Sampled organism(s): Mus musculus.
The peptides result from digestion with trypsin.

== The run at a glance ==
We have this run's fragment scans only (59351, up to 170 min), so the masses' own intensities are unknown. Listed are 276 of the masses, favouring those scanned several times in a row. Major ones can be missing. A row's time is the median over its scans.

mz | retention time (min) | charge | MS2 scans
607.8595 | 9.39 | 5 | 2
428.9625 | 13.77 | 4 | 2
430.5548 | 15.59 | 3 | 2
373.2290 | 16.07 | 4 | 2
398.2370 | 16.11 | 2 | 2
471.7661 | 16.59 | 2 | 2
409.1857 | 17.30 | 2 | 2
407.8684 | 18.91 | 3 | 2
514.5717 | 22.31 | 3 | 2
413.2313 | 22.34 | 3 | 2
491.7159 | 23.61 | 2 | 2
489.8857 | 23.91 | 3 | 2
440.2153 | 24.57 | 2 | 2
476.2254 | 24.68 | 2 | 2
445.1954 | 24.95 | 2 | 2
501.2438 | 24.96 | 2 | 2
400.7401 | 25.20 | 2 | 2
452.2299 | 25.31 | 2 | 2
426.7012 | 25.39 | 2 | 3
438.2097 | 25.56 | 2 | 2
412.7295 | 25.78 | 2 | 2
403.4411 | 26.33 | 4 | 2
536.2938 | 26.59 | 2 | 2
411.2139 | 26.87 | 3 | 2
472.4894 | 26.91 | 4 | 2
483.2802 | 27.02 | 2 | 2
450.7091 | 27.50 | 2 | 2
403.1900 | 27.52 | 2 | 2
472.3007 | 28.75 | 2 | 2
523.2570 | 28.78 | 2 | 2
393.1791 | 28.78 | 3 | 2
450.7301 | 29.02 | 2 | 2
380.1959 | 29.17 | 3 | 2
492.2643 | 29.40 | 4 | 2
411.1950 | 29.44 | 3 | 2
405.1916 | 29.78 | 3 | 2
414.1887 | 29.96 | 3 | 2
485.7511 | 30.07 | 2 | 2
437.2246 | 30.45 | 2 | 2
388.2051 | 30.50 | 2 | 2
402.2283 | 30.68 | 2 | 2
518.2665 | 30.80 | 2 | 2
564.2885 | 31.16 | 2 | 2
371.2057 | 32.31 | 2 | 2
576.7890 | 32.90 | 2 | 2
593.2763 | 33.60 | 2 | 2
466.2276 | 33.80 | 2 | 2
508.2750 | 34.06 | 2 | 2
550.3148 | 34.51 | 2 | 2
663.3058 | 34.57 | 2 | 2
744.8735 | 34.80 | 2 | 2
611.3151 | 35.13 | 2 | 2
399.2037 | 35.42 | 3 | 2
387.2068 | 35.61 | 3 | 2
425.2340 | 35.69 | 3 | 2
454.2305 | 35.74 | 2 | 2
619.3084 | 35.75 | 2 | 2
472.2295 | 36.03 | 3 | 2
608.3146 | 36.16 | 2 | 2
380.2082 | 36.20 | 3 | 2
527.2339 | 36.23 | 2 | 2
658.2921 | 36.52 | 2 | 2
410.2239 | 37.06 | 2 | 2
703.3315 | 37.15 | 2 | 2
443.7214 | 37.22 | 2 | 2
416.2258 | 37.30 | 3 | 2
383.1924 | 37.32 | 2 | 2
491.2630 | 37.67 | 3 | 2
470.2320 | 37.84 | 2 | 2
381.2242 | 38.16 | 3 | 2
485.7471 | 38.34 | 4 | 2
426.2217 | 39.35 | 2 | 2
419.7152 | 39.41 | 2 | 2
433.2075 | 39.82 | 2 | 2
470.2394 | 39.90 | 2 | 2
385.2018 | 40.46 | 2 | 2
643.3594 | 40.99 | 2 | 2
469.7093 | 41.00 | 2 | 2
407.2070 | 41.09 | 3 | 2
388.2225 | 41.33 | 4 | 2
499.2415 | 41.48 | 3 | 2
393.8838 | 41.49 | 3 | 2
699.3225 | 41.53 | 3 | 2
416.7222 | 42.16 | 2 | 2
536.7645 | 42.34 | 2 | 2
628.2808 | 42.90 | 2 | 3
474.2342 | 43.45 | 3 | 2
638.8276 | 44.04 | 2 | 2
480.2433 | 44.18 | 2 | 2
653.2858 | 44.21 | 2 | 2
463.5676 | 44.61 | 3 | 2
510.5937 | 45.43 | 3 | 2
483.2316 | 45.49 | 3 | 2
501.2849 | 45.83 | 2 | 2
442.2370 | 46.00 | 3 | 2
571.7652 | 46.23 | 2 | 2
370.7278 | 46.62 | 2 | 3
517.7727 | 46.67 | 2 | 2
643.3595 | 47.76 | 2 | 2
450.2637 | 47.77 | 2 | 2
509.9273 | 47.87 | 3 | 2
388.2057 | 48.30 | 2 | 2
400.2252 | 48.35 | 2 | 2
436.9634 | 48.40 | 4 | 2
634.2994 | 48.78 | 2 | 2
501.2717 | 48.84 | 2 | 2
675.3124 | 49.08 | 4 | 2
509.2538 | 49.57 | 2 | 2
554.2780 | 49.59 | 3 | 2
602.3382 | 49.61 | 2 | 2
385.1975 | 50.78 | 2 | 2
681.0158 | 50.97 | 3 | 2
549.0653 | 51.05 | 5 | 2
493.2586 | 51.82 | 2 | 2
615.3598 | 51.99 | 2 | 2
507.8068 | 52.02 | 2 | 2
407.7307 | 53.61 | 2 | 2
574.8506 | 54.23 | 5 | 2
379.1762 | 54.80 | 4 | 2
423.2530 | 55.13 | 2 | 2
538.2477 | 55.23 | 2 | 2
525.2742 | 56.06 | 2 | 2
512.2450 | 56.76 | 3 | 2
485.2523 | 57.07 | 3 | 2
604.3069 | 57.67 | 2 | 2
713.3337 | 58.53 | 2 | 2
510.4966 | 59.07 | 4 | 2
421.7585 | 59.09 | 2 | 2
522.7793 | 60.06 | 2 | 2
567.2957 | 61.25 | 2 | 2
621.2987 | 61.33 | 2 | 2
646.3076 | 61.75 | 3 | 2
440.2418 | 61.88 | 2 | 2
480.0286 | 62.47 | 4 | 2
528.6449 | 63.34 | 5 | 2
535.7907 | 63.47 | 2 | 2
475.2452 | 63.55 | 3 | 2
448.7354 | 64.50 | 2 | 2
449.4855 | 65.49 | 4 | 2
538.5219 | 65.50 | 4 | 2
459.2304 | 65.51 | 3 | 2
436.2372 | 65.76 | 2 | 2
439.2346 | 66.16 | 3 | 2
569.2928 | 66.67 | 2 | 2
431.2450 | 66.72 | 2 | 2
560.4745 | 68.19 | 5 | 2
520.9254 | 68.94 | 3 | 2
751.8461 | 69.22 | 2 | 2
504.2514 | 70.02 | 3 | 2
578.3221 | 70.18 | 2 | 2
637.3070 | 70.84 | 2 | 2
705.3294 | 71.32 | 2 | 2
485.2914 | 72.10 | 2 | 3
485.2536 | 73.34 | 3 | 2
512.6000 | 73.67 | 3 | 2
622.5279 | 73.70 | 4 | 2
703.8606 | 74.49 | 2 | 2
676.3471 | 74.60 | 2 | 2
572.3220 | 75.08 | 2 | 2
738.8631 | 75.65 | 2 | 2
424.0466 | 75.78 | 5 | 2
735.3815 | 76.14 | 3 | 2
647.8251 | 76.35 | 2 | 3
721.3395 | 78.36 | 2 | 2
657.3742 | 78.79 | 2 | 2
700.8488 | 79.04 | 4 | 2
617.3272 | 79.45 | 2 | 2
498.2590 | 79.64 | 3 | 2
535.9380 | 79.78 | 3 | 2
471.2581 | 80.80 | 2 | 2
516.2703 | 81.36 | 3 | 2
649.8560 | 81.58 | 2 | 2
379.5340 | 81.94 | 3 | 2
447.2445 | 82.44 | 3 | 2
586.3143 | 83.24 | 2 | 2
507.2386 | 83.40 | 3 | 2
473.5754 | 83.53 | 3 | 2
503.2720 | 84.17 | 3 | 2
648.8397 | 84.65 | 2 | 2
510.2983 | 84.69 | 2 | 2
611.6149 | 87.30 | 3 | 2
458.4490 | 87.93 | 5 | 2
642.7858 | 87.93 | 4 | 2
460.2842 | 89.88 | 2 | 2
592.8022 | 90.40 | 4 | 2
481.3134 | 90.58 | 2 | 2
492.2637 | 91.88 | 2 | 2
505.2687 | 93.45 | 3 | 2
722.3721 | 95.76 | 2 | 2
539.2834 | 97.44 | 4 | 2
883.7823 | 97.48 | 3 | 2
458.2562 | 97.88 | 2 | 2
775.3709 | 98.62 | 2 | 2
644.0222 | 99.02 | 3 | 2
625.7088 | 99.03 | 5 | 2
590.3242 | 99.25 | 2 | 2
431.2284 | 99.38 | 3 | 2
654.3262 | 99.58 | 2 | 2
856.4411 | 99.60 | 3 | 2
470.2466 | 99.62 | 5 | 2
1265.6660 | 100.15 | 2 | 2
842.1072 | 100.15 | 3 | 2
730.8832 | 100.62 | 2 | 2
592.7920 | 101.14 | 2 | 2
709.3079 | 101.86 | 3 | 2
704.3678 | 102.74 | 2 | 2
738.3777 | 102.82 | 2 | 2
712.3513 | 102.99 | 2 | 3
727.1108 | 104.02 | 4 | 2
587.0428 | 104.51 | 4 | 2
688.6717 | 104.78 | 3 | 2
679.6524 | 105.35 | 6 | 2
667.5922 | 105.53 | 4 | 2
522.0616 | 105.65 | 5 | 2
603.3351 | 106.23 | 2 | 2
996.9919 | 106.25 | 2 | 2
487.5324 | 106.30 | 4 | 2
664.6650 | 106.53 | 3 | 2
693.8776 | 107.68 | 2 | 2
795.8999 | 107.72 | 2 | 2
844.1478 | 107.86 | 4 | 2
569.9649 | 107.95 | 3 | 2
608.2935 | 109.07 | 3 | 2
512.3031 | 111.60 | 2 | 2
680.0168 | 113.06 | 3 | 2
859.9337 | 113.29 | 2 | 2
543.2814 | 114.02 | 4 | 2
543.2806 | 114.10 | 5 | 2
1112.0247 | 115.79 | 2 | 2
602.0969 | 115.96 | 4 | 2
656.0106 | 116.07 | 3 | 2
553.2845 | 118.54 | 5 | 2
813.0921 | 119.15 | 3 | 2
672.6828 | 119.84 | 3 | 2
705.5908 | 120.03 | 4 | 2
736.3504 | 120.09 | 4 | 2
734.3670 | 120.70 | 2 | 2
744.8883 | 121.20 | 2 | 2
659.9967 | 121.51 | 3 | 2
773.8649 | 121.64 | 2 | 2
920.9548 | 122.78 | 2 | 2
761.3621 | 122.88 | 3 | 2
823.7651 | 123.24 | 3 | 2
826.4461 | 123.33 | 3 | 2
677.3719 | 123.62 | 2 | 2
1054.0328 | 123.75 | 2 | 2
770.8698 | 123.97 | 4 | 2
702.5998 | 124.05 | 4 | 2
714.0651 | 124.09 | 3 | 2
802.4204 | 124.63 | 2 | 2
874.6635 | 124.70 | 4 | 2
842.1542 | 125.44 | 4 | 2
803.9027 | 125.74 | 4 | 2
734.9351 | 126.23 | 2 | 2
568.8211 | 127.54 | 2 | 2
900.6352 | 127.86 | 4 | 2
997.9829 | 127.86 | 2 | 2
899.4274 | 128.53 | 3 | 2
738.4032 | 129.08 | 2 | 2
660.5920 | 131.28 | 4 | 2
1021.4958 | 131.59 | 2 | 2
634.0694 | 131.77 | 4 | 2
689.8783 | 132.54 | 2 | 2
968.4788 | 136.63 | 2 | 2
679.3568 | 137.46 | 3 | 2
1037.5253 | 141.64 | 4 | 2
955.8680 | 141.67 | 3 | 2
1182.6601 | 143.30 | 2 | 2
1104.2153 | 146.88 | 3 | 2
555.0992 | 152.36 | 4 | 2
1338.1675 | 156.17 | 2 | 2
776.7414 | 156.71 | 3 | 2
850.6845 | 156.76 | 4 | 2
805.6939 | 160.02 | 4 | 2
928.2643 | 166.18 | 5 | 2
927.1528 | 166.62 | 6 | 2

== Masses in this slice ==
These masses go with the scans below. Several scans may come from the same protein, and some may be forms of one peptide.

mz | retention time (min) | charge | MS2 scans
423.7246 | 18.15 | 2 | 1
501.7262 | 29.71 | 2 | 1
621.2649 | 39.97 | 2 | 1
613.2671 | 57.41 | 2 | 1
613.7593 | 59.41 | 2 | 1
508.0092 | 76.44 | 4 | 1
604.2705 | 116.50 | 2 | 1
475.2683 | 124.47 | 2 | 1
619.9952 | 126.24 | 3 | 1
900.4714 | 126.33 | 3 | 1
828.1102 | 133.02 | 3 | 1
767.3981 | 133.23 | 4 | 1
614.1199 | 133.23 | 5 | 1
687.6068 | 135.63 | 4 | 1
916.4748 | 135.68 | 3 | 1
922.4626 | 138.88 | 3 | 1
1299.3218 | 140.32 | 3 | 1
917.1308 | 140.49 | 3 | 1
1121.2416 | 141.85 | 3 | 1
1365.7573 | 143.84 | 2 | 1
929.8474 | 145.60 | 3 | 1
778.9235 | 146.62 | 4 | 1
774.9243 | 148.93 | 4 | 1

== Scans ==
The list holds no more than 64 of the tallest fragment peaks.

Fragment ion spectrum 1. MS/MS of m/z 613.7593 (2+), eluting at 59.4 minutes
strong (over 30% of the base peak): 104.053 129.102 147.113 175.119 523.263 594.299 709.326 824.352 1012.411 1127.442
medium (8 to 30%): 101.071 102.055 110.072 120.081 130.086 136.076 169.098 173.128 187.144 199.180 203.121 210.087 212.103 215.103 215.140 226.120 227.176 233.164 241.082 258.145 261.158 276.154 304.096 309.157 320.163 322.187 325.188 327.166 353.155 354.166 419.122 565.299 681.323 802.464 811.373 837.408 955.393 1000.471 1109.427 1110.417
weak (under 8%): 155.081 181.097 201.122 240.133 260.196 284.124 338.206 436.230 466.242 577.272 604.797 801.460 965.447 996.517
Best candidate: VN(deam)GMDDASNFR
Reliability: 99%
From: Unconventional myosin-Ia (Myo1a, O88329)
Fragment ions: 104.053 = immonium M, 120.081 = immonium F, 175.119 = y1, 215.103 = b2, 304.096 = N(deam)GM internal, 322.187 = y2, 419.122 = N(deam)GMD internal, 436.230 = y3, 523.263 = y4, 577.272 = y5-NH3, 594.299 = y5, 709.326 = y6, 824.352 = y7, 955.393 = y8, 1012.411 = y9, 1109.427 = y10-H2O, 1110.417 = y10-NH3, 1127.442 = y10

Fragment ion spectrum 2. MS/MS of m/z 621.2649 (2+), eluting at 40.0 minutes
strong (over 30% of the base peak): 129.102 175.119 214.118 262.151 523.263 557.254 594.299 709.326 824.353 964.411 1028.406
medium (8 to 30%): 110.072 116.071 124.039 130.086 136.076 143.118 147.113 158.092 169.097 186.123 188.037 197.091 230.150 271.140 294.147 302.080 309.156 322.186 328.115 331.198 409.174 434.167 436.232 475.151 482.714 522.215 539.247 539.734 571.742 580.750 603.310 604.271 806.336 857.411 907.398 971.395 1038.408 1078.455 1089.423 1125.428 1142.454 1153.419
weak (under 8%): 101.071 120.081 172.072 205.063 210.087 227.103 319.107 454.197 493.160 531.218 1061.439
Against scan 1, this peptide measures about 15.01 Da heavier. Shared peaks include scan 1's y1, y2, y3, y4, y5, y6 and y7. Shifted by that mass: that scan's y10 to 1142.454.
Best candidate: VNGM(ox)DDASNFR
Reliability: 99%
From: Unconventional myosin-Ia (Myo1a, O88329)
Fragment ions: 120.081 = immonium F, 158.092 = y1-NH3, 172.072 = NG internal, 175.119 = y1, 186.123 = a2, 197.091 = b2-NH3, 205.063 = GM(ox) internal, 214.118 = b2, 271.140 = b3, 319.107 = NGM(ox) internal, 322.186 = y2, 436.232 = y3, 523.263 = y4, 594.299 = y5, 709.326 = y6, 806.336 = y7-H2O, 824.353 = y7, 964.411 = y9-CH4SO, 971.395 = y8, 1028.406 = y9, 1078.455 = y10-CH4SO, 1125.428 = y10-NH3, 1142.454 = y10

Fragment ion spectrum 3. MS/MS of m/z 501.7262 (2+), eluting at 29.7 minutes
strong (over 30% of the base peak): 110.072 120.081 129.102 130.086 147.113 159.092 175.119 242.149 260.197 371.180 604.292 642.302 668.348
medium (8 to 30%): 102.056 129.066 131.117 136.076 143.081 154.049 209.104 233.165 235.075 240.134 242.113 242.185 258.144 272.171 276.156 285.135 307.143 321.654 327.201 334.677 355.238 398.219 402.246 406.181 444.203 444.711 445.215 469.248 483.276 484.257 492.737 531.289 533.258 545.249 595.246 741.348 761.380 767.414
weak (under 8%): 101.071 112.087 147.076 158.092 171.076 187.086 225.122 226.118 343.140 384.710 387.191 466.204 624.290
Best candidate: SSWPTHC(cam)K
Reliability: 99%
From: Transmembrane protein 220 (Tmem220, Q8BP07)
Fragment ions: 110.072 = immonium H, 129.102 = y1-H2O, 130.086 = y1-NH3, 147.076 = a2, 147.113 = y1, 159.092 = immonium W, 307.143 = y2, 321.654 = y5(2+), 343.140 = b3-H2O, 406.181 = y6-NH3(2+), 444.203 = y3, 545.249 = y4, 624.290 = y5-H2O, 642.302 = y5

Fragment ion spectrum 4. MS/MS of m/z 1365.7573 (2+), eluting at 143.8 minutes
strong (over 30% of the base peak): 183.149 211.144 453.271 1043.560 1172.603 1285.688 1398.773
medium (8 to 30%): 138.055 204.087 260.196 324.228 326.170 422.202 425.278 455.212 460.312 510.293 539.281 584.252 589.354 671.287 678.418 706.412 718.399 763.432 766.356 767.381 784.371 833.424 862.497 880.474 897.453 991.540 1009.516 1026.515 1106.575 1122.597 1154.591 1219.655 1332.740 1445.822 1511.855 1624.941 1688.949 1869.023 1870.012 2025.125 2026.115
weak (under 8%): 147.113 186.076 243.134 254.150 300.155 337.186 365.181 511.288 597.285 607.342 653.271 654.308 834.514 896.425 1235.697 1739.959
Best candidate: PLLEGPVGVEDLILLEPLDEESLIK
Reliability: 99%
From: Unconventional myosin-Ia (Myo1a, O88329)
Fragment ions: 147.113 = y1, 183.149 = a2, 211.144 = b2, 243.134 = LE internal, 254.150 = GPV internal, 260.196 = y2, 300.155 = LEG internal, 324.228 = b3, 326.170 = PLD internal, 425.278 = a4, 453.271 = b4, 455.212 = EPLD internal, 460.312 = y4, 510.293 = b5, 584.252 = PLDEE internal, 589.354 = y5, 597.285 = PVGVED internal, 607.342 = b6, 671.287 = PLDEES internal, 678.418 = a7, 706.412 = b7, 718.399 = y6, 763.432 = b8, 833.424 = y7, 862.497 = b9, 991.540 = b10, 1043.560 = y9, 1106.575 = b11, 1154.591 = y10-H2O, 1172.603 = y10, 1219.655 = b12, 1285.688 = y11, 1332.740 = b13, 1398.773 = y12, 1445.822 = b14, 1511.855 = y13, 1624.941 = y14, 1739.959 = y15, 1869.023 = y16, 1870.012 = y16 iso1

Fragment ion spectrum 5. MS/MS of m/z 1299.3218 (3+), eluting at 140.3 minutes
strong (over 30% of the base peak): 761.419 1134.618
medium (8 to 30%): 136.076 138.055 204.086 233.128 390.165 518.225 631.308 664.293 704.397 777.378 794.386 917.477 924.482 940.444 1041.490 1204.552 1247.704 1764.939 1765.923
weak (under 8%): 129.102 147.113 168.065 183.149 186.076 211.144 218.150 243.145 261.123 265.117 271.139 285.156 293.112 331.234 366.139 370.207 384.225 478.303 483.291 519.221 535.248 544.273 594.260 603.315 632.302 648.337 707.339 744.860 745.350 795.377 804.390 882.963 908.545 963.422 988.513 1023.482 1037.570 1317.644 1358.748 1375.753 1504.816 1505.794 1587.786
Best candidate: YENKEIYTYIGNVVISMNPYEQLPIYGPEFIAK
Reliability: 99%
From: Unconventional myosin-Ia (Myo1a, O88329)
Fragment ions: 129.102 = y1-H2O, 136.076 = immonium Y, 147.113 = y1, 183.149 = LP-CO internal, 211.144 = LP internal, 218.150 = y2, 233.128 = PY-CO internal, 243.145 = NK internal, 261.123 = PY internal, 265.117 = a2, 271.139 = GNV internal, 285.156 = IGN internal, 293.112 = b2, 331.234 = y3, 370.207 = GNVV internal, 384.225 = IGNV internal, 390.165 = PYE internal, 478.303 = y4, 518.225 = b4-NH3, 535.248 = b4, 594.260 = b9-NH3(2+), 631.308 = PYEQL internal, 664.293 = b5, 704.397 = y6, 744.860 = b12(2+), 761.419 = y7, 777.378 = b6, 794.386 = b13(2+), 882.963 = y15(2+), 924.482 = y8, 940.444 = b7, 1023.482 = b8-H2O, 1037.570 = y9, 1041.490 = b8, 1134.618 = y10, 1204.552 = b9, 1247.704 = y11, 1317.644 = b10, 1358.748 = y12-NH3, 1375.753 = y12, 1504.816 = y13

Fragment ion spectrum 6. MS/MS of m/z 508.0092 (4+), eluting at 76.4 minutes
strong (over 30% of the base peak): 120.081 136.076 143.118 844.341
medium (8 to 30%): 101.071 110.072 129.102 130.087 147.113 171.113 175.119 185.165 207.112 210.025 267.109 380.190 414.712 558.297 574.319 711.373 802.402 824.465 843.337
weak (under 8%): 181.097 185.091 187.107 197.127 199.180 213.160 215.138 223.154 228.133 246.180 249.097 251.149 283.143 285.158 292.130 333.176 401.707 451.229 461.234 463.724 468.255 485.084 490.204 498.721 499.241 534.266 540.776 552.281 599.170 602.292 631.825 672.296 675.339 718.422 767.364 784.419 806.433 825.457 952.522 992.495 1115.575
Best candidate: IEHATQSFYQLHLQGEK
Reliability: 99%
From: Protein Aster-C (Gramd1c, Q8CI52)
Fragment ions: 101.071 = immonium Q, 110.072 = immonium H, 120.081 = immonium F, 129.102 = y1-H2O, 130.087 = y1-NH3, 136.076 = immonium Y, 147.113 = y1, 215.138 = a2, 333.176 = y3, 380.190 = b3, 451.229 = b4, 461.234 = y4, 468.255 = y8-NH3(2+), 534.266 = b5-H2O, 552.281 = b5, 558.297 = y9(2+), 574.319 = y5, 631.825 = y10(2+), 675.339 = y11(2+), 711.373 = y6, 767.364 = b7, 824.465 = y7, 952.522 = y8, 1115.575 = y9

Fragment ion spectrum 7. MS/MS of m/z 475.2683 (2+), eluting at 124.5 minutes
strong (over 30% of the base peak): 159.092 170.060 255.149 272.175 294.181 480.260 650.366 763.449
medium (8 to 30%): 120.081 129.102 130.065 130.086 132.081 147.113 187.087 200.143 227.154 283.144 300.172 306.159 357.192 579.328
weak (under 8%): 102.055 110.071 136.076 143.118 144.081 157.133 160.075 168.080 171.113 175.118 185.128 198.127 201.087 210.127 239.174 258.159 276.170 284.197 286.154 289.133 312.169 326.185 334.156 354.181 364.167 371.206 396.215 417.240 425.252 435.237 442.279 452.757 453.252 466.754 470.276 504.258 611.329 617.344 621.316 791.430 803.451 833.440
Best candidate: WLAVWFK
Reliability: 99%
From: Serine incorporator 3 (Serinc3, Q9QZI9)
Fragment ions: 120.081 = immonium F, 129.102 = y1-H2O, 130.086 = y1-NH3, 143.118 = AV-CO internal, 147.113 = y1, 157.133 = LA-CO internal, 159.092 = immonium W, 171.113 = AV internal, 185.128 = LA internal, 258.159 = VW-CO internal, 272.175 = a2, 276.170 = y2-H2O, 284.197 = LAV internal, 286.154 = VW internal, 294.181 = y2, 300.172 = b2, 306.159 = WF-CO internal, 334.156 = WF internal, 357.192 = AVW internal, 371.206 = b3, 442.279 = a4, 466.754 = parent-NH3(2+), 470.276 = b4, 480.260 = y3, 504.258 = AVWF internal, 579.328 = y4, 650.366 = y5, 763.449 = y6

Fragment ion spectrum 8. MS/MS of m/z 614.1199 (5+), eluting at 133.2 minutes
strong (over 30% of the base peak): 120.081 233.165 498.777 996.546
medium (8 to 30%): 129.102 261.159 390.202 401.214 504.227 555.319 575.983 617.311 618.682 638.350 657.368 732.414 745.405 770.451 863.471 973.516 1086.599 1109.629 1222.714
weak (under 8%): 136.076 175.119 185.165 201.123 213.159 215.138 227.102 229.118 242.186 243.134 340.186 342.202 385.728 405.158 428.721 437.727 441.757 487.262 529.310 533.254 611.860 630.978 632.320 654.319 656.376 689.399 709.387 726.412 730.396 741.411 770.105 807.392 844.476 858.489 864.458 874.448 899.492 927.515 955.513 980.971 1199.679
Best candidate: YRDYTFYELKPHIYALANVAYQSLK
Reliability: 60%
Competing matches: something unlisted [40%]
From: Unconventional myosin-Ia (Myo1a, O88329), if the peptide is right
Fragment ions: 120.081 = immonium F, 129.102 = y1-H2O, 136.076 = immonium Y, 242.186 = y2-H2O, 638.350 = y5, 654.319 = b15(3+), 709.387 = y6, 807.392 = b12(2+), 844.476 = y15(2+), 899.492 = y16-H2O(2+), 980.971 = b15(2+)
Probable second peptide in the scan: FLEVIKPFC(cam)VILPEIQKPER, 4+, precursor 614.60. Ions: 175.119 = y1, 261.159 = b2, 390.202 = b3, 401.214 = y3, 529.310 = y4, 657.368 = y5, 770.451 = y6, 996.546 = y8, 1109.629 = y9, 1222.714 = y10

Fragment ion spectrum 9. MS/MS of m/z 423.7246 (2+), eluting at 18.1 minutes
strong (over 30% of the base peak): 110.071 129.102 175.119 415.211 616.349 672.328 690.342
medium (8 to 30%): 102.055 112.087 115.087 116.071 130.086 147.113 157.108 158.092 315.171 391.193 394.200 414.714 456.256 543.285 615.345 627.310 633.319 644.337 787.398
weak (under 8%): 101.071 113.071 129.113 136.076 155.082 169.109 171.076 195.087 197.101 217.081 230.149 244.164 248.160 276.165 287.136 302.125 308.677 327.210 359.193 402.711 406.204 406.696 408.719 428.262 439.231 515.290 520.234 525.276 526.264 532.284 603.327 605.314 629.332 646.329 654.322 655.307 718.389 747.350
Best candidate: RGLESER
Reliability: 98%
From: Isoform 2 of MARVEL domain-containing protein 3 (Marveld3, Q9D956-2) (or a close relative)
Fragment ions: 102.055 = immonium E, 112.087 = immonium R-NH3, 129.113 = a1, 157.108 = y1-H2O, 158.092 = y1-NH3, 175.119 = y1, 197.101 = b2-NH3, 217.081 = ES internal, 287.136 = y2-NH3, 327.210 = b3, 391.193 = y3, 414.714 = parent-H2O(2+), 415.211 = parent-NH3(2+), 428.262 = a4, 439.231 = b4-NH3, 456.256 = b4, 515.290 = a5, 520.234 = y4, 525.276 = b5-H2O, 526.264 = b5-NH3, 543.285 = b5, 633.319 = y5, 644.337 = a6, 654.322 = b6-H2O, 655.307 = b6-NH3, 672.328 = b6, 690.342 = y6

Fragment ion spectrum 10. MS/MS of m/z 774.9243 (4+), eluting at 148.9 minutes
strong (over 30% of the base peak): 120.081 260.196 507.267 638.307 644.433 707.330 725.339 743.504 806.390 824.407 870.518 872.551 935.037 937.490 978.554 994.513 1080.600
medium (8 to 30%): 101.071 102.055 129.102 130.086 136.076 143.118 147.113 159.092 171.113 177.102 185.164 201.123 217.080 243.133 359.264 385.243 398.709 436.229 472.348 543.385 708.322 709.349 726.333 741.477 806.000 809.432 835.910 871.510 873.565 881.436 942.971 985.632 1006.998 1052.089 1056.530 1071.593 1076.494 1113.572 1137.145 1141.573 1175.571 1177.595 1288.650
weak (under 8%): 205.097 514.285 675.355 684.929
Best candidate: AVQHAMSVIGFSEEEIRQVLEVTALVLK
Reliability: 99%
From: Unconventional myosin-Ia (Myo1a, O88329)
Fragment ions: 101.071 = immonium Q, 102.055 = immonium E, 120.081 = immonium F, 129.102 = y1-H2O, 130.086 = y1-NH3, 143.118 = a2, 147.113 = y1, 171.113 = b2, 177.102 = GF-CO internal, 201.123 = VT internal, 205.097 = GF internal, 217.080 = SE internal, 243.133 = EI internal, 260.196 = y2, 359.264 = y3, 385.243 = VTAL internal, 436.229 = b4, 472.348 = y4, 507.267 = b5, 543.385 = y5, 638.307 = b6, 644.433 = y6, 684.929 = y12(2+), 707.330 = b7-H2O, 725.339 = b7, 741.477 = y13(2+), 743.504 = y7, 806.000 = y14(2+), 806.390 = b8-H2O, 824.407 = b8, 870.518 = y15(2+), 872.551 = y8, 935.037 = y16(2+), 937.490 = b9, 942.971 = b17(2+), 978.554 = y17(2+), 985.632 = y9, 994.513 = b10, 1006.998 = b18(2+), 1052.089 = y18(2+), 1056.530 = b19(2+), 1071.593 = y19-H2O(2+), 1080.600 = y19(2+), 1137.145 = y20(2+), 1141.573 = b11, 1177.595 = b21(2+)

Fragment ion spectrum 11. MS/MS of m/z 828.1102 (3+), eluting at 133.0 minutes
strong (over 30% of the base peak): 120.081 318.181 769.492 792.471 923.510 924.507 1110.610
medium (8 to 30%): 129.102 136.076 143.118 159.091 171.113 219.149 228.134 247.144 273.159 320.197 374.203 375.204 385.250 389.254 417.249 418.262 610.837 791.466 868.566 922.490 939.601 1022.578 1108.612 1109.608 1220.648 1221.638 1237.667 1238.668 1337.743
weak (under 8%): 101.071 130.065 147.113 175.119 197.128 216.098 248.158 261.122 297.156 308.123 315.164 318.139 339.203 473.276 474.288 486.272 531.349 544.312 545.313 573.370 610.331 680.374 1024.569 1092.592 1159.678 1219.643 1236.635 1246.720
Best candidate: KFFGSLPDSWASGYAVPVVTVVR
Reliability: 90%
From: Protein HTATIP2 (Htatip2, Q9Z2G9)
Fragment ions: 120.081 = immonium F, 136.076 = immonium Y, 159.091 = immonium W, 175.119 = y1, 216.098 = ASG internal, 308.123 = SGY internal, 385.250 = y7(2+), 573.370 = y5, 680.374 = b6, 769.492 = y7, 868.566 = y8, 939.601 = y9, 1159.678 = y11, 1246.720 = y12

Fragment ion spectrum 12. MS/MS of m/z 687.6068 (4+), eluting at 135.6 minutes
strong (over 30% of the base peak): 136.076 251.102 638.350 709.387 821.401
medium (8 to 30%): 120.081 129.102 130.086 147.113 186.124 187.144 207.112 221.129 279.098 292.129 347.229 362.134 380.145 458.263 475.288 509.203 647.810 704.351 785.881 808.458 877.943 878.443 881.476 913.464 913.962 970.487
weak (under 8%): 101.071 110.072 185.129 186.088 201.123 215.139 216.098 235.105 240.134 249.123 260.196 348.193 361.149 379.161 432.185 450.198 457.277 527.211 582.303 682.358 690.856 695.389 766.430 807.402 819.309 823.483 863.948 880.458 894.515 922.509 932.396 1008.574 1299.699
Best candidate: DYTFYELKPHIYALANVAYQSLK
Reliability: 99%
From: Unconventional myosin-Ia (Myo1a, O88329)
Fragment ions: 101.071 = immonium Q, 110.072 = immonium H, 120.081 = immonium F, 129.102 = y1-H2O, 130.086 = y1-NH3, 136.076 = immonium Y, 147.113 = y1, 185.129 = AL internal, 186.088 = AN internal, 201.123 = SL internal, 216.098 = QS internal, 221.129 = TF-CO internal, 249.123 = TF internal, 251.102 = a2, 260.196 = y2, 279.098 = b2, 292.129 = YQ internal, 347.229 = y3, 348.193 = IYA internal, 361.149 = YQS-H2O internal, 362.134 = b3-H2O, 379.161 = YQS internal, 380.145 = b3, 450.198 = AYQS internal, 457.277 = y4-H2O, 458.263 = y4-NH3, 475.288 = y4, 509.203 = b4-H2O, 527.211 = b4, 582.303 = PHIYA internal, 638.350 = y5, 647.810 = b10(2+), 695.389 = PHIYAL internal, 704.351 = b11(2+), 709.387 = y6, 785.881 = b12(2+), 808.458 = y7, 821.401 = b13(2+), 877.943 = b14(2+), 878.443 = b14(2+) iso1, 913.464 = b15(2+), 913.962 = b15(2+) iso1, 932.396 = b7, 970.487 = b16(2+)

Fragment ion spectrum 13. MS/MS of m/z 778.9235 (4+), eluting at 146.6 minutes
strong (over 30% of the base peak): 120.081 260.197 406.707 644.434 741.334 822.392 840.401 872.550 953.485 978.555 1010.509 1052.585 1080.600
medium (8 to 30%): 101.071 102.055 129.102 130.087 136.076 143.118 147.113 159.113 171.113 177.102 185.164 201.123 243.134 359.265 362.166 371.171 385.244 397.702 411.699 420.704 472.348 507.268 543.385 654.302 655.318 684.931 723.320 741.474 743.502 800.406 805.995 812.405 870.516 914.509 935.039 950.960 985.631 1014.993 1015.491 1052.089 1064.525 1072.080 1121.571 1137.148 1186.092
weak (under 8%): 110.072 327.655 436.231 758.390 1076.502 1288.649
Against scan 10, the neutral mass is about 16.00 Da heavier. Shared peaks include scan 10's y13(2+), y14(2+), y15(2+), y16(2+), y17(2+), y18(2+), y19(2+) and y20(2+). Shifted by that mass: that scan's b6 to 654.302, b7 to 741.334, b8 to 840.401, b9 to 953.485, b10 to 1010.509.
Best candidate: AVQHAM(ox)SVIGFSEEEIRQVLEVTALVLK
Reliability: 99%
From: Unconventional myosin-Ia (Myo1a, O88329)
Fragment ions: 101.071 = immonium Q, 102.055 = immonium E, 110.072 = immonium H, 120.081 = immonium F, 129.102 = y1-H2O, 130.087 = y1-NH3, 143.118 = a2, 147.113 = y1, 171.113 = b2, 201.123 = VT internal, 243.134 = EI internal, 260.197 = y2, 327.655 = b6(2+), 359.265 = y3, 362.166 = b7-H2O(2+), 371.171 = b7(2+), 385.244 = VTAL internal, 411.699 = b8-H2O(2+), 420.704 = b8(2+), 436.231 = b4, 472.348 = y4, 507.268 = b5, 543.385 = y5, 644.434 = y6, 654.302 = b6, 684.931 = y12(2+), 723.320 = b7-H2O, 741.334 = b7, 741.474 = y13(2+), 743.502 = y7, 805.995 = y14(2+), 812.405 = a8, 822.392 = b8-H2O, 840.401 = b8, 870.516 = y15(2+), 872.550 = y8, 935.039 = y16(2+), 950.960 = b17(2+), 953.485 = b9, 978.555 = y17(2+), 985.631 = y9, 1010.509 = b10, 1014.993 = b18(2+), 1015.491 = b18(2+) iso1, 1052.089 = y18(2+), 1052.585 = y18(2+) iso1, 1064.525 = b19(2+), 1072.080 = y19-NH3(2+), 1080.600 = y19(2+), 1137.148 = y20(2+)

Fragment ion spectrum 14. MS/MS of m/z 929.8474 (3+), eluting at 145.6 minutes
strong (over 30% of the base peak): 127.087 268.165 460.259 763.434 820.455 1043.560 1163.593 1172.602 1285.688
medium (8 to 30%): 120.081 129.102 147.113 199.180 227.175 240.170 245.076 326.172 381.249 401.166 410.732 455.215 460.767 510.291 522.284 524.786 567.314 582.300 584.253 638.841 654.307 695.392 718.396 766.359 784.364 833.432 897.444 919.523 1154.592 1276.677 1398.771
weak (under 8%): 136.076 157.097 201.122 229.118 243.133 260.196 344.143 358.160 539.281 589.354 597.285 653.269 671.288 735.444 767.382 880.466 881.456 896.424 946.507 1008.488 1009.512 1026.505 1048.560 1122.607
Relative to scan 4, the neutral mass is about 57.02 Da heavier. Recurring here: scan 4's y2, y5, y6, y7, y9, y10, y11 and y12. Shifted by that mass: scan 4's b2 to 268.165, b3 to 381.249, b4 to 510.291, b5 to 567.314, b7 to 763.434.
Best candidate: (cam)-PLLEGPVGVEDLILLEPLDEESLIK
Reliability: 60%
Competing matches: something unlisted [40%]
From: Unconventional myosin-Ia (Myo1a, O88329), if the peptide is right
Fragment ions: 127.087 = a1, 129.102 = y1-H2O, 147.113 = y1, 157.097 = VG internal, 199.180 = LL-CO internal, 201.122 = SL internal, 227.175 = LL internal, 229.118 = VE internal, 240.170 = a2, 243.133 = LE internal, 245.076 = ED internal, 260.196 = y2, 268.165 = b2, 326.172 = PLD internal, 344.143 = VED internal, 358.160 = EDL internal, 381.249 = b3, 401.166 = GVED internal, 455.215 = EPLD internal, 510.291 = b4, 522.284 = y9(2+), 567.314 = b5, 584.253 = PLDEE internal, 589.354 = y5, 597.285 = PVGVED internal, 671.288 = PLDEES internal, 718.396 = y6, 735.444 = a7, 763.434 = b7, 820.455 = b8, 833.432 = y7, 919.523 = b9, 946.507 = y8, 1043.560 = y9, 1048.560 = b10, 1154.592 = y10-H2O, 1163.593 = b11, 1172.602 = y10, 1276.677 = b12, 1285.688 = y11, 1398.771 = y12

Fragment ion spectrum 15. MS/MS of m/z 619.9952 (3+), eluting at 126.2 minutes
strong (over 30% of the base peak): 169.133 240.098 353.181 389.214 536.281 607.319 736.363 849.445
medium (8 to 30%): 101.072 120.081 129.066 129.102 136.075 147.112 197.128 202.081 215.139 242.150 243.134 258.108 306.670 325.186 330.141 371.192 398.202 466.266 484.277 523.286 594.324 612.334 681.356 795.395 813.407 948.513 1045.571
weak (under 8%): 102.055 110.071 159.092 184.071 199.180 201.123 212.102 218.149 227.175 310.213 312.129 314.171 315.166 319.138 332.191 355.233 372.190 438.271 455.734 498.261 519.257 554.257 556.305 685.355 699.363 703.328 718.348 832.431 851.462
Best candidate: EQLLQSNPVLEAFGNAK
Reliability: 99%
From: Unconventional myosin-Ia (Myo1a, O88329) (or a close relative)
Fragment ions: 101.072 = immonium Q, 102.055 = a1, 120.081 = immonium F, 129.102 = y1-H2O, 147.112 = y1, 169.133 = PV-CO internal, 184.071 = SN-H2O internal, 197.128 = PV internal, 199.180 = LL-CO internal, 201.123 = y2-NH3, 202.081 = SN internal, 212.102 = NP internal, 215.139 = LE-CO internal, 218.149 = y2, 227.175 = LL internal, 240.098 = b2-H2O, 242.150 = QL internal, 243.134 = LE internal, 258.108 = b2, 310.213 = PVL internal, 312.129 = QSN-H2O internal, 314.171 = LEA internal, 315.166 = y3-NH3, 319.138 = FGN internal, 330.141 = QSN internal, 332.191 = y3, 353.181 = b3-H2O, 355.233 = QLL internal, 371.192 = b3, 372.190 = y4-NH3, 389.214 = y4, 398.202 = SNPV internal, 466.266 = b4-H2O, 484.277 = b4, 519.257 = y5-NH3, 523.286 = y10(2+), 536.281 = y5, 594.324 = b5-H2O, 607.319 = y6, 612.334 = b5, 681.356 = b6-H2O, 699.363 = b6, 718.348 = y7-H2O, 736.363 = y7, 795.395 = b7-H2O, 813.407 = b7, 849.445 = y8, 948.513 = y9, 1045.571 = y10

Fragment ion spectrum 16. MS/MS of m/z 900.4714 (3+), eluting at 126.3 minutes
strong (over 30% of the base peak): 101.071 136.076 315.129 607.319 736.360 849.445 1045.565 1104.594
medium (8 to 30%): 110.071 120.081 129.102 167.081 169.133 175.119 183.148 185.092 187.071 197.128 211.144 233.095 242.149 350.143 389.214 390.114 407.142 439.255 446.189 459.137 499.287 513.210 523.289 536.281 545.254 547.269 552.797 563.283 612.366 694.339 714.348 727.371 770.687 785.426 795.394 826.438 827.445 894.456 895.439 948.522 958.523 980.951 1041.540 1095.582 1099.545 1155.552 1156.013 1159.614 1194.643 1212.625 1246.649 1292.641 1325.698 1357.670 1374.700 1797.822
Relative to scan 15, the neutral mass is about 841.43 Da heavier. The peaks in common include that scan's y4, y5, y6, y7, y8, y9, y10 and y10(2+). Moved by the same mass: that scan's b2 to 1099.545 (b10 here), b3 to 1212.625 (b11 here), b4 to 1325.698 (b12 here).
Best candidate: GEQVNSVKEQLLQSNPVLEAFGNAK
Reliability: 99%
From: Unconventional myosin-Ia (Myo1a, O88329)
Fragment ions: 101.071 = immonium Q, 120.081 = immonium F, 129.102 = y1-H2O, 169.133 = PV-CO internal, 187.071 = b2, 197.128 = PV internal, 242.149 = QL internal, 315.129 = b3, 389.214 = y4, 439.255 = PVLE internal, 499.287 = KEQL internal, 523.289 = y10(2+), 536.281 = y5, 607.319 = y6, 714.348 = b7, 736.360 = y7, 849.445 = y8, 894.456 = parent-H2O(3+), 948.522 = y9, 1045.565 = y10, 1099.545 = b10, 1159.614 = y11, 1212.625 = b11, 1246.649 = y12, 1325.698 = b12, 1357.670 = y13-NH3, 1374.700 = y13

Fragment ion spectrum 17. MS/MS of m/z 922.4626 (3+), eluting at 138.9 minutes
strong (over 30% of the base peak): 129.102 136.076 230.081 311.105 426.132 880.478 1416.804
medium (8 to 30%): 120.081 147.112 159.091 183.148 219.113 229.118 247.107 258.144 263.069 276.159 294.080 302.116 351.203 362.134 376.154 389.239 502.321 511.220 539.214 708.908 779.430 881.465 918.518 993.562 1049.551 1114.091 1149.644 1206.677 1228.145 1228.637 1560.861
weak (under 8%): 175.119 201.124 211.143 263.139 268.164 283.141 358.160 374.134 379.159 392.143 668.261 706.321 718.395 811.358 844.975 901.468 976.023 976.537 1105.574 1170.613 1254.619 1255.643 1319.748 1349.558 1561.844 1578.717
Best candidate: YM(ox)DIEFDFKGSPLGGVITNYLLEK
Reliability: 99%
From: Unconventional myosin-Ia (Myo1a, O88329)
Fragment ions: 120.081 = immonium F, 129.102 = y1-H2O, 136.076 = immonium Y, 147.112 = y1, 183.148 = PL-CO internal, 201.124 = DI-CO internal, 211.143 = PL internal, 229.118 = DI internal, 247.107 = b2-CH4SO, 258.144 = y2-H2O, 263.069 = M(ox)D internal, 268.164 = PLG internal, 276.159 = y2, 311.105 = b2, 358.160 = DIE internal, 362.134 = b3-CH4SO, 374.134 = EFD-H2O internal, 376.154 = M(ox)DI internal, 379.159 = TNY internal, 389.239 = y3, 392.143 = EFD internal, 426.132 = b3, 502.321 = y4, 511.220 = a4, 539.214 = b4, 668.261 = b5, 708.908 = y13(2+), 779.430 = y6, 844.975 = y16(2+), 880.478 = y7, 918.518 = y17(2+), 976.023 = y18(2+), 976.537 = y8-NH3, 993.562 = y8, 1049.551 = y19(2+), 1105.574 = y20-NH3(2+), 1114.091 = y20(2+), 1149.644 = y10, 1170.613 = y21(2+), 1206.677 = y11, 1228.145 = y22(2+), 1228.637 = y22(2+) iso1, 1319.748 = y12, 1349.558 = b11, 1416.804 = y13, 1560.861 = y15

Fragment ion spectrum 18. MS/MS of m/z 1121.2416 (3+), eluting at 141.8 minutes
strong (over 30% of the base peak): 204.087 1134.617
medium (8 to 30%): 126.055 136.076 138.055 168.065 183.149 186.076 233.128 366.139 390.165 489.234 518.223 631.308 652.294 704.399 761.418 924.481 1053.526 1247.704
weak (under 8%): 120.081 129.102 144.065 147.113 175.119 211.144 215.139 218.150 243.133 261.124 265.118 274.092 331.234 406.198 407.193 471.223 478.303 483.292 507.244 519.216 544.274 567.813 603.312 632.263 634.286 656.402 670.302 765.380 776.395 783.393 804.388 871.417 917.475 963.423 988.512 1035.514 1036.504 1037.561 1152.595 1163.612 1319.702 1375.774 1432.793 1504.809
Compared with scan 5, this peptide measures about 534.24 Da lighter. Shared peaks include scan 5's y6, y7, y8, y9, y10, y11, y12 and y13. Shifted by that mass: that scan's b6 to 243.133 (b2 here), b7 to 406.198 (b3 here), b8 to 507.244 (b4 here), b9 to 670.302 (b5 here), b10 to 783.393 (b6 here).
Best candidate: EIYTYIGNVVISMNPYEQLPIYGPEFIAK
Reliability: 99%
From: Unconventional myosin-Ia (Myo1a, O88329)
Fragment ions: 120.081 = immonium F, 129.102 = y1-H2O, 136.076 = immonium Y, 147.113 = y1, 183.149 = LP-CO internal, 211.144 = LP internal, 215.139 = a2, 218.150 = y2, 233.128 = PY-CO internal, 243.133 = b2, 261.124 = PY internal, 265.118 = YT internal, 331.234 = y3, 390.165 = PYE internal, 406.198 = b3, 478.303 = y4, 489.234 = b4-H2O, 507.244 = b4, 518.223 = PYEQ internal, 567.813 = y10(2+), 631.308 = PYEQL internal, 652.294 = b5-H2O, 670.302 = b5, 704.399 = y6, 761.418 = y7, 765.380 = b6-H2O, 783.393 = b6, 924.481 = y8, 1035.514 = b9-H2O, 1036.504 = b9-NH3, 1037.561 = y9, 1053.526 = b9, 1134.617 = y10, 1152.595 = b10, 1247.704 = y11, 1375.774 = y12, 1504.809 = y13

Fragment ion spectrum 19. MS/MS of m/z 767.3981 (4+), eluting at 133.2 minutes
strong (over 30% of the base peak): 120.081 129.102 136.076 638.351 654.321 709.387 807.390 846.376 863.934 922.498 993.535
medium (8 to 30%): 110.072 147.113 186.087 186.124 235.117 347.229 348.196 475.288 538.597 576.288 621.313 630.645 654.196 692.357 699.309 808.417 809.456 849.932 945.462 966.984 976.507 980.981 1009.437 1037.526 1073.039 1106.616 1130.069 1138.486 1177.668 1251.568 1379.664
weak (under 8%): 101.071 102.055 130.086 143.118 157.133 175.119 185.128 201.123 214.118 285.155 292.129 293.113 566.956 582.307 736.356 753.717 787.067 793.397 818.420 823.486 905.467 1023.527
Relative to scan 12, this peptide measures about 319.17 Da heavier. The peaks in common include that scan's y1, y3, y4, y5 and y6. Moved by the same mass, divided by the ion's charge: that scan's b3 to 699.309 (b5 here), b4 to 846.376 (b6 here), b7 to 1251.568 (b9 here), b10(2+) to 807.390 (b12(2+) here), b11(2+) to 863.934 (b13(2+) here).
Best candidate: YRDYTFYELKPHIYALANVAYQSLK
Reliability: 99%
From: Unconventional myosin-Ia (Myo1a, O88329)
Fragment ions: 101.071 = immonium Q, 102.055 = immonium E, 110.072 = immonium H, 120.081 = immonium F, 129.102 = y1-H2O, 130.086 = y1-NH3, 136.076 = immonium Y, 147.113 = y1, 157.133 = AL-CO internal, 185.128 = AL internal, 186.087 = AN internal, 186.124 = NV-CO internal, 201.123 = SL internal, 214.118 = NV internal, 235.117 = PH internal, 285.155 = ANV internal, 292.129 = YQ internal, 293.113 = YE internal, 347.229 = y3, 475.288 = y4, 538.597 = b12(3+), 576.288 = b13(3+), 582.307 = PHIYA internal, 630.645 = b14(3+), 638.351 = y5, 654.321 = b15(3+), 692.357 = y6-NH3, 699.309 = b5, 709.387 = y6, 753.717 = b18(3+), 807.390 = b12(2+), 846.376 = b6, 863.934 = b13(2+), 905.467 = y8-NH3, 922.498 = y8, 945.462 = b14(2+), 976.507 = y9-NH3, 980.981 = b15(2+), 993.535 = y9, 1009.437 = b7, 1037.526 = b16(2+), 1073.039 = b17(2+), 1106.616 = y10, 1130.069 = b18(2+), 1138.486 = b8, 1177.668 = y11, 1251.568 = b9, 1379.664 = b10

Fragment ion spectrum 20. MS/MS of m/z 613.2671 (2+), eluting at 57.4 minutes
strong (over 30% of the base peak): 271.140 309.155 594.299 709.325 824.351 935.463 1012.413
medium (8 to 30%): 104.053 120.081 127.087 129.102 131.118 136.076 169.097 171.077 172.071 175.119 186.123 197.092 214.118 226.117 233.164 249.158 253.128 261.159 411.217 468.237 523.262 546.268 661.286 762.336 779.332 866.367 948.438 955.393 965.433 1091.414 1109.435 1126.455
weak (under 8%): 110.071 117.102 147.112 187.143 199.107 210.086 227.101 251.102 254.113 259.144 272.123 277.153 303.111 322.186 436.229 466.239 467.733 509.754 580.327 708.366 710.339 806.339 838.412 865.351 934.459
Against scan 1, this peptide measures about 0.98 Da lighter. Recurring here: scan 1's y2, y3, y4, y5, y6, y7, y8 and y9. Moved by the same mass: scan 1's b2 to 214.118, y10 to 1126.455.
Best candidate: VNGMDDASNFR
Reliability: 99%
From: Unconventional myosin-Ia (Myo1a, O88329)
Fragment ions: 104.053 = immonium M, 120.081 = immonium F, 172.071 = NG internal, 175.119 = y1, 186.123 = a2, 197.092 = b2-NH3, 214.118 = b2, 253.128 = b3-H2O, 254.113 = b3-NH3, 271.140 = b3, 303.111 = NGM internal, 322.186 = y2, 436.229 = y3, 523.262 = y4, 594.299 = y5, 709.325 = y6, 806.339 = y7-H2O, 824.351 = y7, 955.393 = y8, 1012.413 = y9, 1109.435 = y10-NH3, 1126.455 = y10

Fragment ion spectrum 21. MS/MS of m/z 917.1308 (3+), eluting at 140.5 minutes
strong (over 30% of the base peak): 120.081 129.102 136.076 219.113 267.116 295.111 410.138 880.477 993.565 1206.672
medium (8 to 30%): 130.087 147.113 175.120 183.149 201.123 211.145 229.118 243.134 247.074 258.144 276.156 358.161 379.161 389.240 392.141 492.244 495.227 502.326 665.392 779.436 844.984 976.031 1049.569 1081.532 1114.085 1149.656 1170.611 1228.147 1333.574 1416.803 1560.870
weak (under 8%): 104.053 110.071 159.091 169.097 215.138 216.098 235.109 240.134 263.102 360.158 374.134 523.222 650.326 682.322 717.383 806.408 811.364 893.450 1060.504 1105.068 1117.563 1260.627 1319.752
Against scan 17, the neutral mass is about 16.00 Da lighter. Recurring here: that scan's y13, y15, y16(2+), y18(2+), y19(2+), y20(2+), y21(2+) and y22(2+). Shifted by that mass: that scan's b2 to 295.111, b3 to 410.138, b4 to 523.222, b11 to 1333.574.
Best candidate: YMDIEFDFKGSPLGGVITNYLLEK
Reliability: 99%
From: Unconventional myosin-Ia (Myo1a, O88329)
Fragment ions: 104.053 = immonium M, 120.081 = immonium F, 129.102 = y1-H2O, 130.087 = y1-NH3, 136.076 = immonium Y, 147.113 = y1, 183.149 = PL-CO internal, 201.123 = DI-CO internal, 211.145 = PL internal, 215.138 = IT internal, 216.098 = TN internal, 229.118 = DI internal, 235.109 = FD-CO internal, 243.134 = IE internal, 247.074 = MD internal, 258.144 = y2-H2O, 263.102 = FD internal, 267.116 = a2, 276.156 = y2, 295.111 = b2, 358.161 = DIE internal, 360.158 = MDI internal, 379.161 = TNY internal, 389.240 = y3, 410.138 = b3, 492.244 = ITNY internal, 495.227 = a4, 502.326 = y4, 523.222 = b4, 665.392 = y5, 779.436 = y6, 844.984 = y16(2+), 880.477 = y7, 976.031 = y18(2+), 993.565 = y8, 1049.569 = y19(2+), 1105.068 = y20-H2O(2+), 1114.085 = y20(2+), 1149.656 = y10, 1170.611 = y21(2+), 1206.672 = y11, 1228.147 = y22(2+), 1319.752 = y12, 1333.574 = b11, 1416.803 = y13, 1560.870 = y15

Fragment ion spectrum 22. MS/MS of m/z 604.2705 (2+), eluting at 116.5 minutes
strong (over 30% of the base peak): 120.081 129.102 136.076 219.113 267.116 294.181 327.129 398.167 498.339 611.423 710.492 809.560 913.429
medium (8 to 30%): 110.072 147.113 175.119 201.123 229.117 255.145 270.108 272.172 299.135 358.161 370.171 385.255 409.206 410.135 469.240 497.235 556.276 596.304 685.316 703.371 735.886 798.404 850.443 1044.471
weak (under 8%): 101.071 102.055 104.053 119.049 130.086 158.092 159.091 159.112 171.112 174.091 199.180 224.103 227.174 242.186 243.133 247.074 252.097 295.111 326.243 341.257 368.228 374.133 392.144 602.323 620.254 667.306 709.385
Against scan 21, this peptide measures about 1541.84 Da lighter. The peaks in common include that scan's b2, b3 and y1.
Best candidate: YMDIEFDFK
Reliability: 99%
From: Unconventional myosin-Ia (Myo1a, O88329) (or a close relative)
Fragment ions: 102.055 = immonium E, 104.053 = immonium M, 120.081 = immonium F, 129.102 = y1-H2O, 130.086 = y1-NH3, 136.076 = immonium Y, 147.113 = y1, 267.116 = a2, 294.181 = y2, 295.111 = b2, 358.161 = DIE internal, 374.133 = EFD-H2O internal, 392.144 = EFD internal, 409.206 = y3, 410.135 = b3, 556.276 = y4, 667.306 = y5-H2O, 685.316 = y5, 798.404 = y6, 913.429 = y7, 1044.471 = y8
Probable second peptide in the scan: LKVPPAINQFTQALDR, 3+, precursor 604.34. Ions: 175.119 = y1, 242.186 = b2, 341.257 = b3, 602.323 = y5, 703.371 = y6, 850.443 = y7

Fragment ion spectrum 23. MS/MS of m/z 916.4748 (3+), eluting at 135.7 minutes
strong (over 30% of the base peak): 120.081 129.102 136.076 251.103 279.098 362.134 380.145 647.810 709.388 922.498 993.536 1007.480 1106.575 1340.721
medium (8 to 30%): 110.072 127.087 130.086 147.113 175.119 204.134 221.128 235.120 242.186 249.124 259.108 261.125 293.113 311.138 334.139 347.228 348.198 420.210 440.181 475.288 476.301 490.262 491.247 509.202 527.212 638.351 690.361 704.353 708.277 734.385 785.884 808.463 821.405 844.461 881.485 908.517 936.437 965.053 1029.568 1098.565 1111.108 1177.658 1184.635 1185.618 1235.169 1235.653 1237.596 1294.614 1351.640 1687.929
The same neutral mass as scan 12, at another charge and at about the same time. The peaks in common include scan 12's b12(2+), b13(2+), y1, y3, y4, y5, y6 and y7.
Best candidate: DYTFYELKPHIYALANVAYQSLK
Reliability: 99%
From: Unconventional myosin-Ia (Myo1a, O88329)
Fragment ions: 110.072 = immonium H, 120.081 = immonium F, 129.102 = y1-H2O, 130.086 = y1-NH3, 136.076 = immonium Y, 147.113 = y1, 221.128 = TF-CO internal, 235.120 = PH internal, 242.186 = y2-H2O, 249.124 = TF internal, 251.103 = a2, 279.098 = b2, 293.113 = YE internal, 311.138 = FY internal, 347.228 = y3, 362.134 = b3-H2O, 380.145 = b3, 440.181 = FYE internal, 475.288 = y4, 476.301 = LKPH internal, 509.202 = b4-H2O, 527.212 = b4, 638.351 = y5, 647.810 = b10(2+), 704.353 = b11(2+), 709.388 = y6, 785.884 = b12(2+), 808.463 = y7, 821.405 = b13(2+), 844.461 = y15(2+), 908.517 = y16(2+), 922.498 = y8, 965.053 = y17(2+), 993.536 = y9, 1029.568 = y18(2+), 1111.108 = y19(2+), 1177.658 = y11, 1184.635 = y20(2+), 1235.169 = y21(2+), 1294.614 = b10, 1340.721 = y12, 1687.929 = y15
Probable second peptide in the scan: EFGFNMVASDMISLDR, 2+, precursor 916.42. Ions: 175.119 = y1, 334.139 = b3, 490.262 = y4, 734.385 = y6, 1007.480 = y9, 1237.596 = y11, 1351.640 = y12

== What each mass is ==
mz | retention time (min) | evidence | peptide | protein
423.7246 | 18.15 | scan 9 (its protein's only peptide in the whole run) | RGLESER | Marveld3 (or a close relative) (rests on one peptide)
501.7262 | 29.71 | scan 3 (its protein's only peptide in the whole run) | SSWPTHC(cam)K | Tmem220 (rests on one peptide)
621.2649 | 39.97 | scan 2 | VNGM(ox)DDASNFR | Myo1a
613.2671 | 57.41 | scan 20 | VNGMDDASNFR | Myo1a
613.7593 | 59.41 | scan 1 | VN(deam)GMDDASNFR | Myo1a
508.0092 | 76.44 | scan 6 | IEHATQSFYQLHLQGEK | Gramd1c
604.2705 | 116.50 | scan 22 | YMDIEFDFK | Myo1a (or a close relative)
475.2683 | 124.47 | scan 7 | WLAVWFK | Serinc3
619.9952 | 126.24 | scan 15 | EQLLQSNPVLEAFGNAK | Myo1a (or a close relative)
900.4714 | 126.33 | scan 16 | GEQVNSVKEQLLQSNPVLEAFGNAK | Myo1a
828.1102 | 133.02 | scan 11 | KFFGSLPDSWASGYAVPVVTVVR | Htatip2
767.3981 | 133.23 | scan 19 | YRDYTFYELKPHIYALANVAYQSLK | Myo1a
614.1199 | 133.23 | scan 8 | YRDYTFYELKPHIYALANVAYQSLK (uncertain) | Myo1a, if the peptide is right
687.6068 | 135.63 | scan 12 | DYTFYELKPHIYALANVAYQSLK | Myo1a
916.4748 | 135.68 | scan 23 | DYTFYELKPHIYALANVAYQSLK | Myo1a
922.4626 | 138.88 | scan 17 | YM(ox)DIEFDFKGSPLGGVITNYLLEK | Myo1a
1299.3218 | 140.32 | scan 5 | YENKEIYTYIGNVVISMNPYEQLPIYGPEFIAK | Myo1a
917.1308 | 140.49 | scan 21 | YMDIEFDFKGSPLGGVITNYLLEK | Myo1a
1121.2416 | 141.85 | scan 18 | EIYTYIGNVVISMNPYEQLPIYGPEFIAK | Myo1a
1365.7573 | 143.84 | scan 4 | PLLEGPVGVEDLILLEPLDEESLIK | Myo1a
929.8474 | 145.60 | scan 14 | (cam)-PLLEGPVGVEDLILLEPLDEESLIK (uncertain) | Myo1a, if the peptide is right
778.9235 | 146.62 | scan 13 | AVQHAM(ox)SVIGFSEEEIRQVLEVTALVLK | Myo1a
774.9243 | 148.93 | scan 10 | AVQHAMSVIGFSEEEIRQVLEVTALVLK | Myo1a

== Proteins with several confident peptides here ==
- Scans 1, 2, 4, 5, 10, 12, 13, 15, 16, 17, 18, 19, 20, 21, 22 and 23: 11 peptides of Unconventional myosin-Ia (Myo1a, O88329). These scans cover residues 2-26, 32-89, 125-149, 162-185 and 235-273 of its 1043 residues. 2 of the peptides could also come from a close relative. Scans 8 and 14 may belong here too.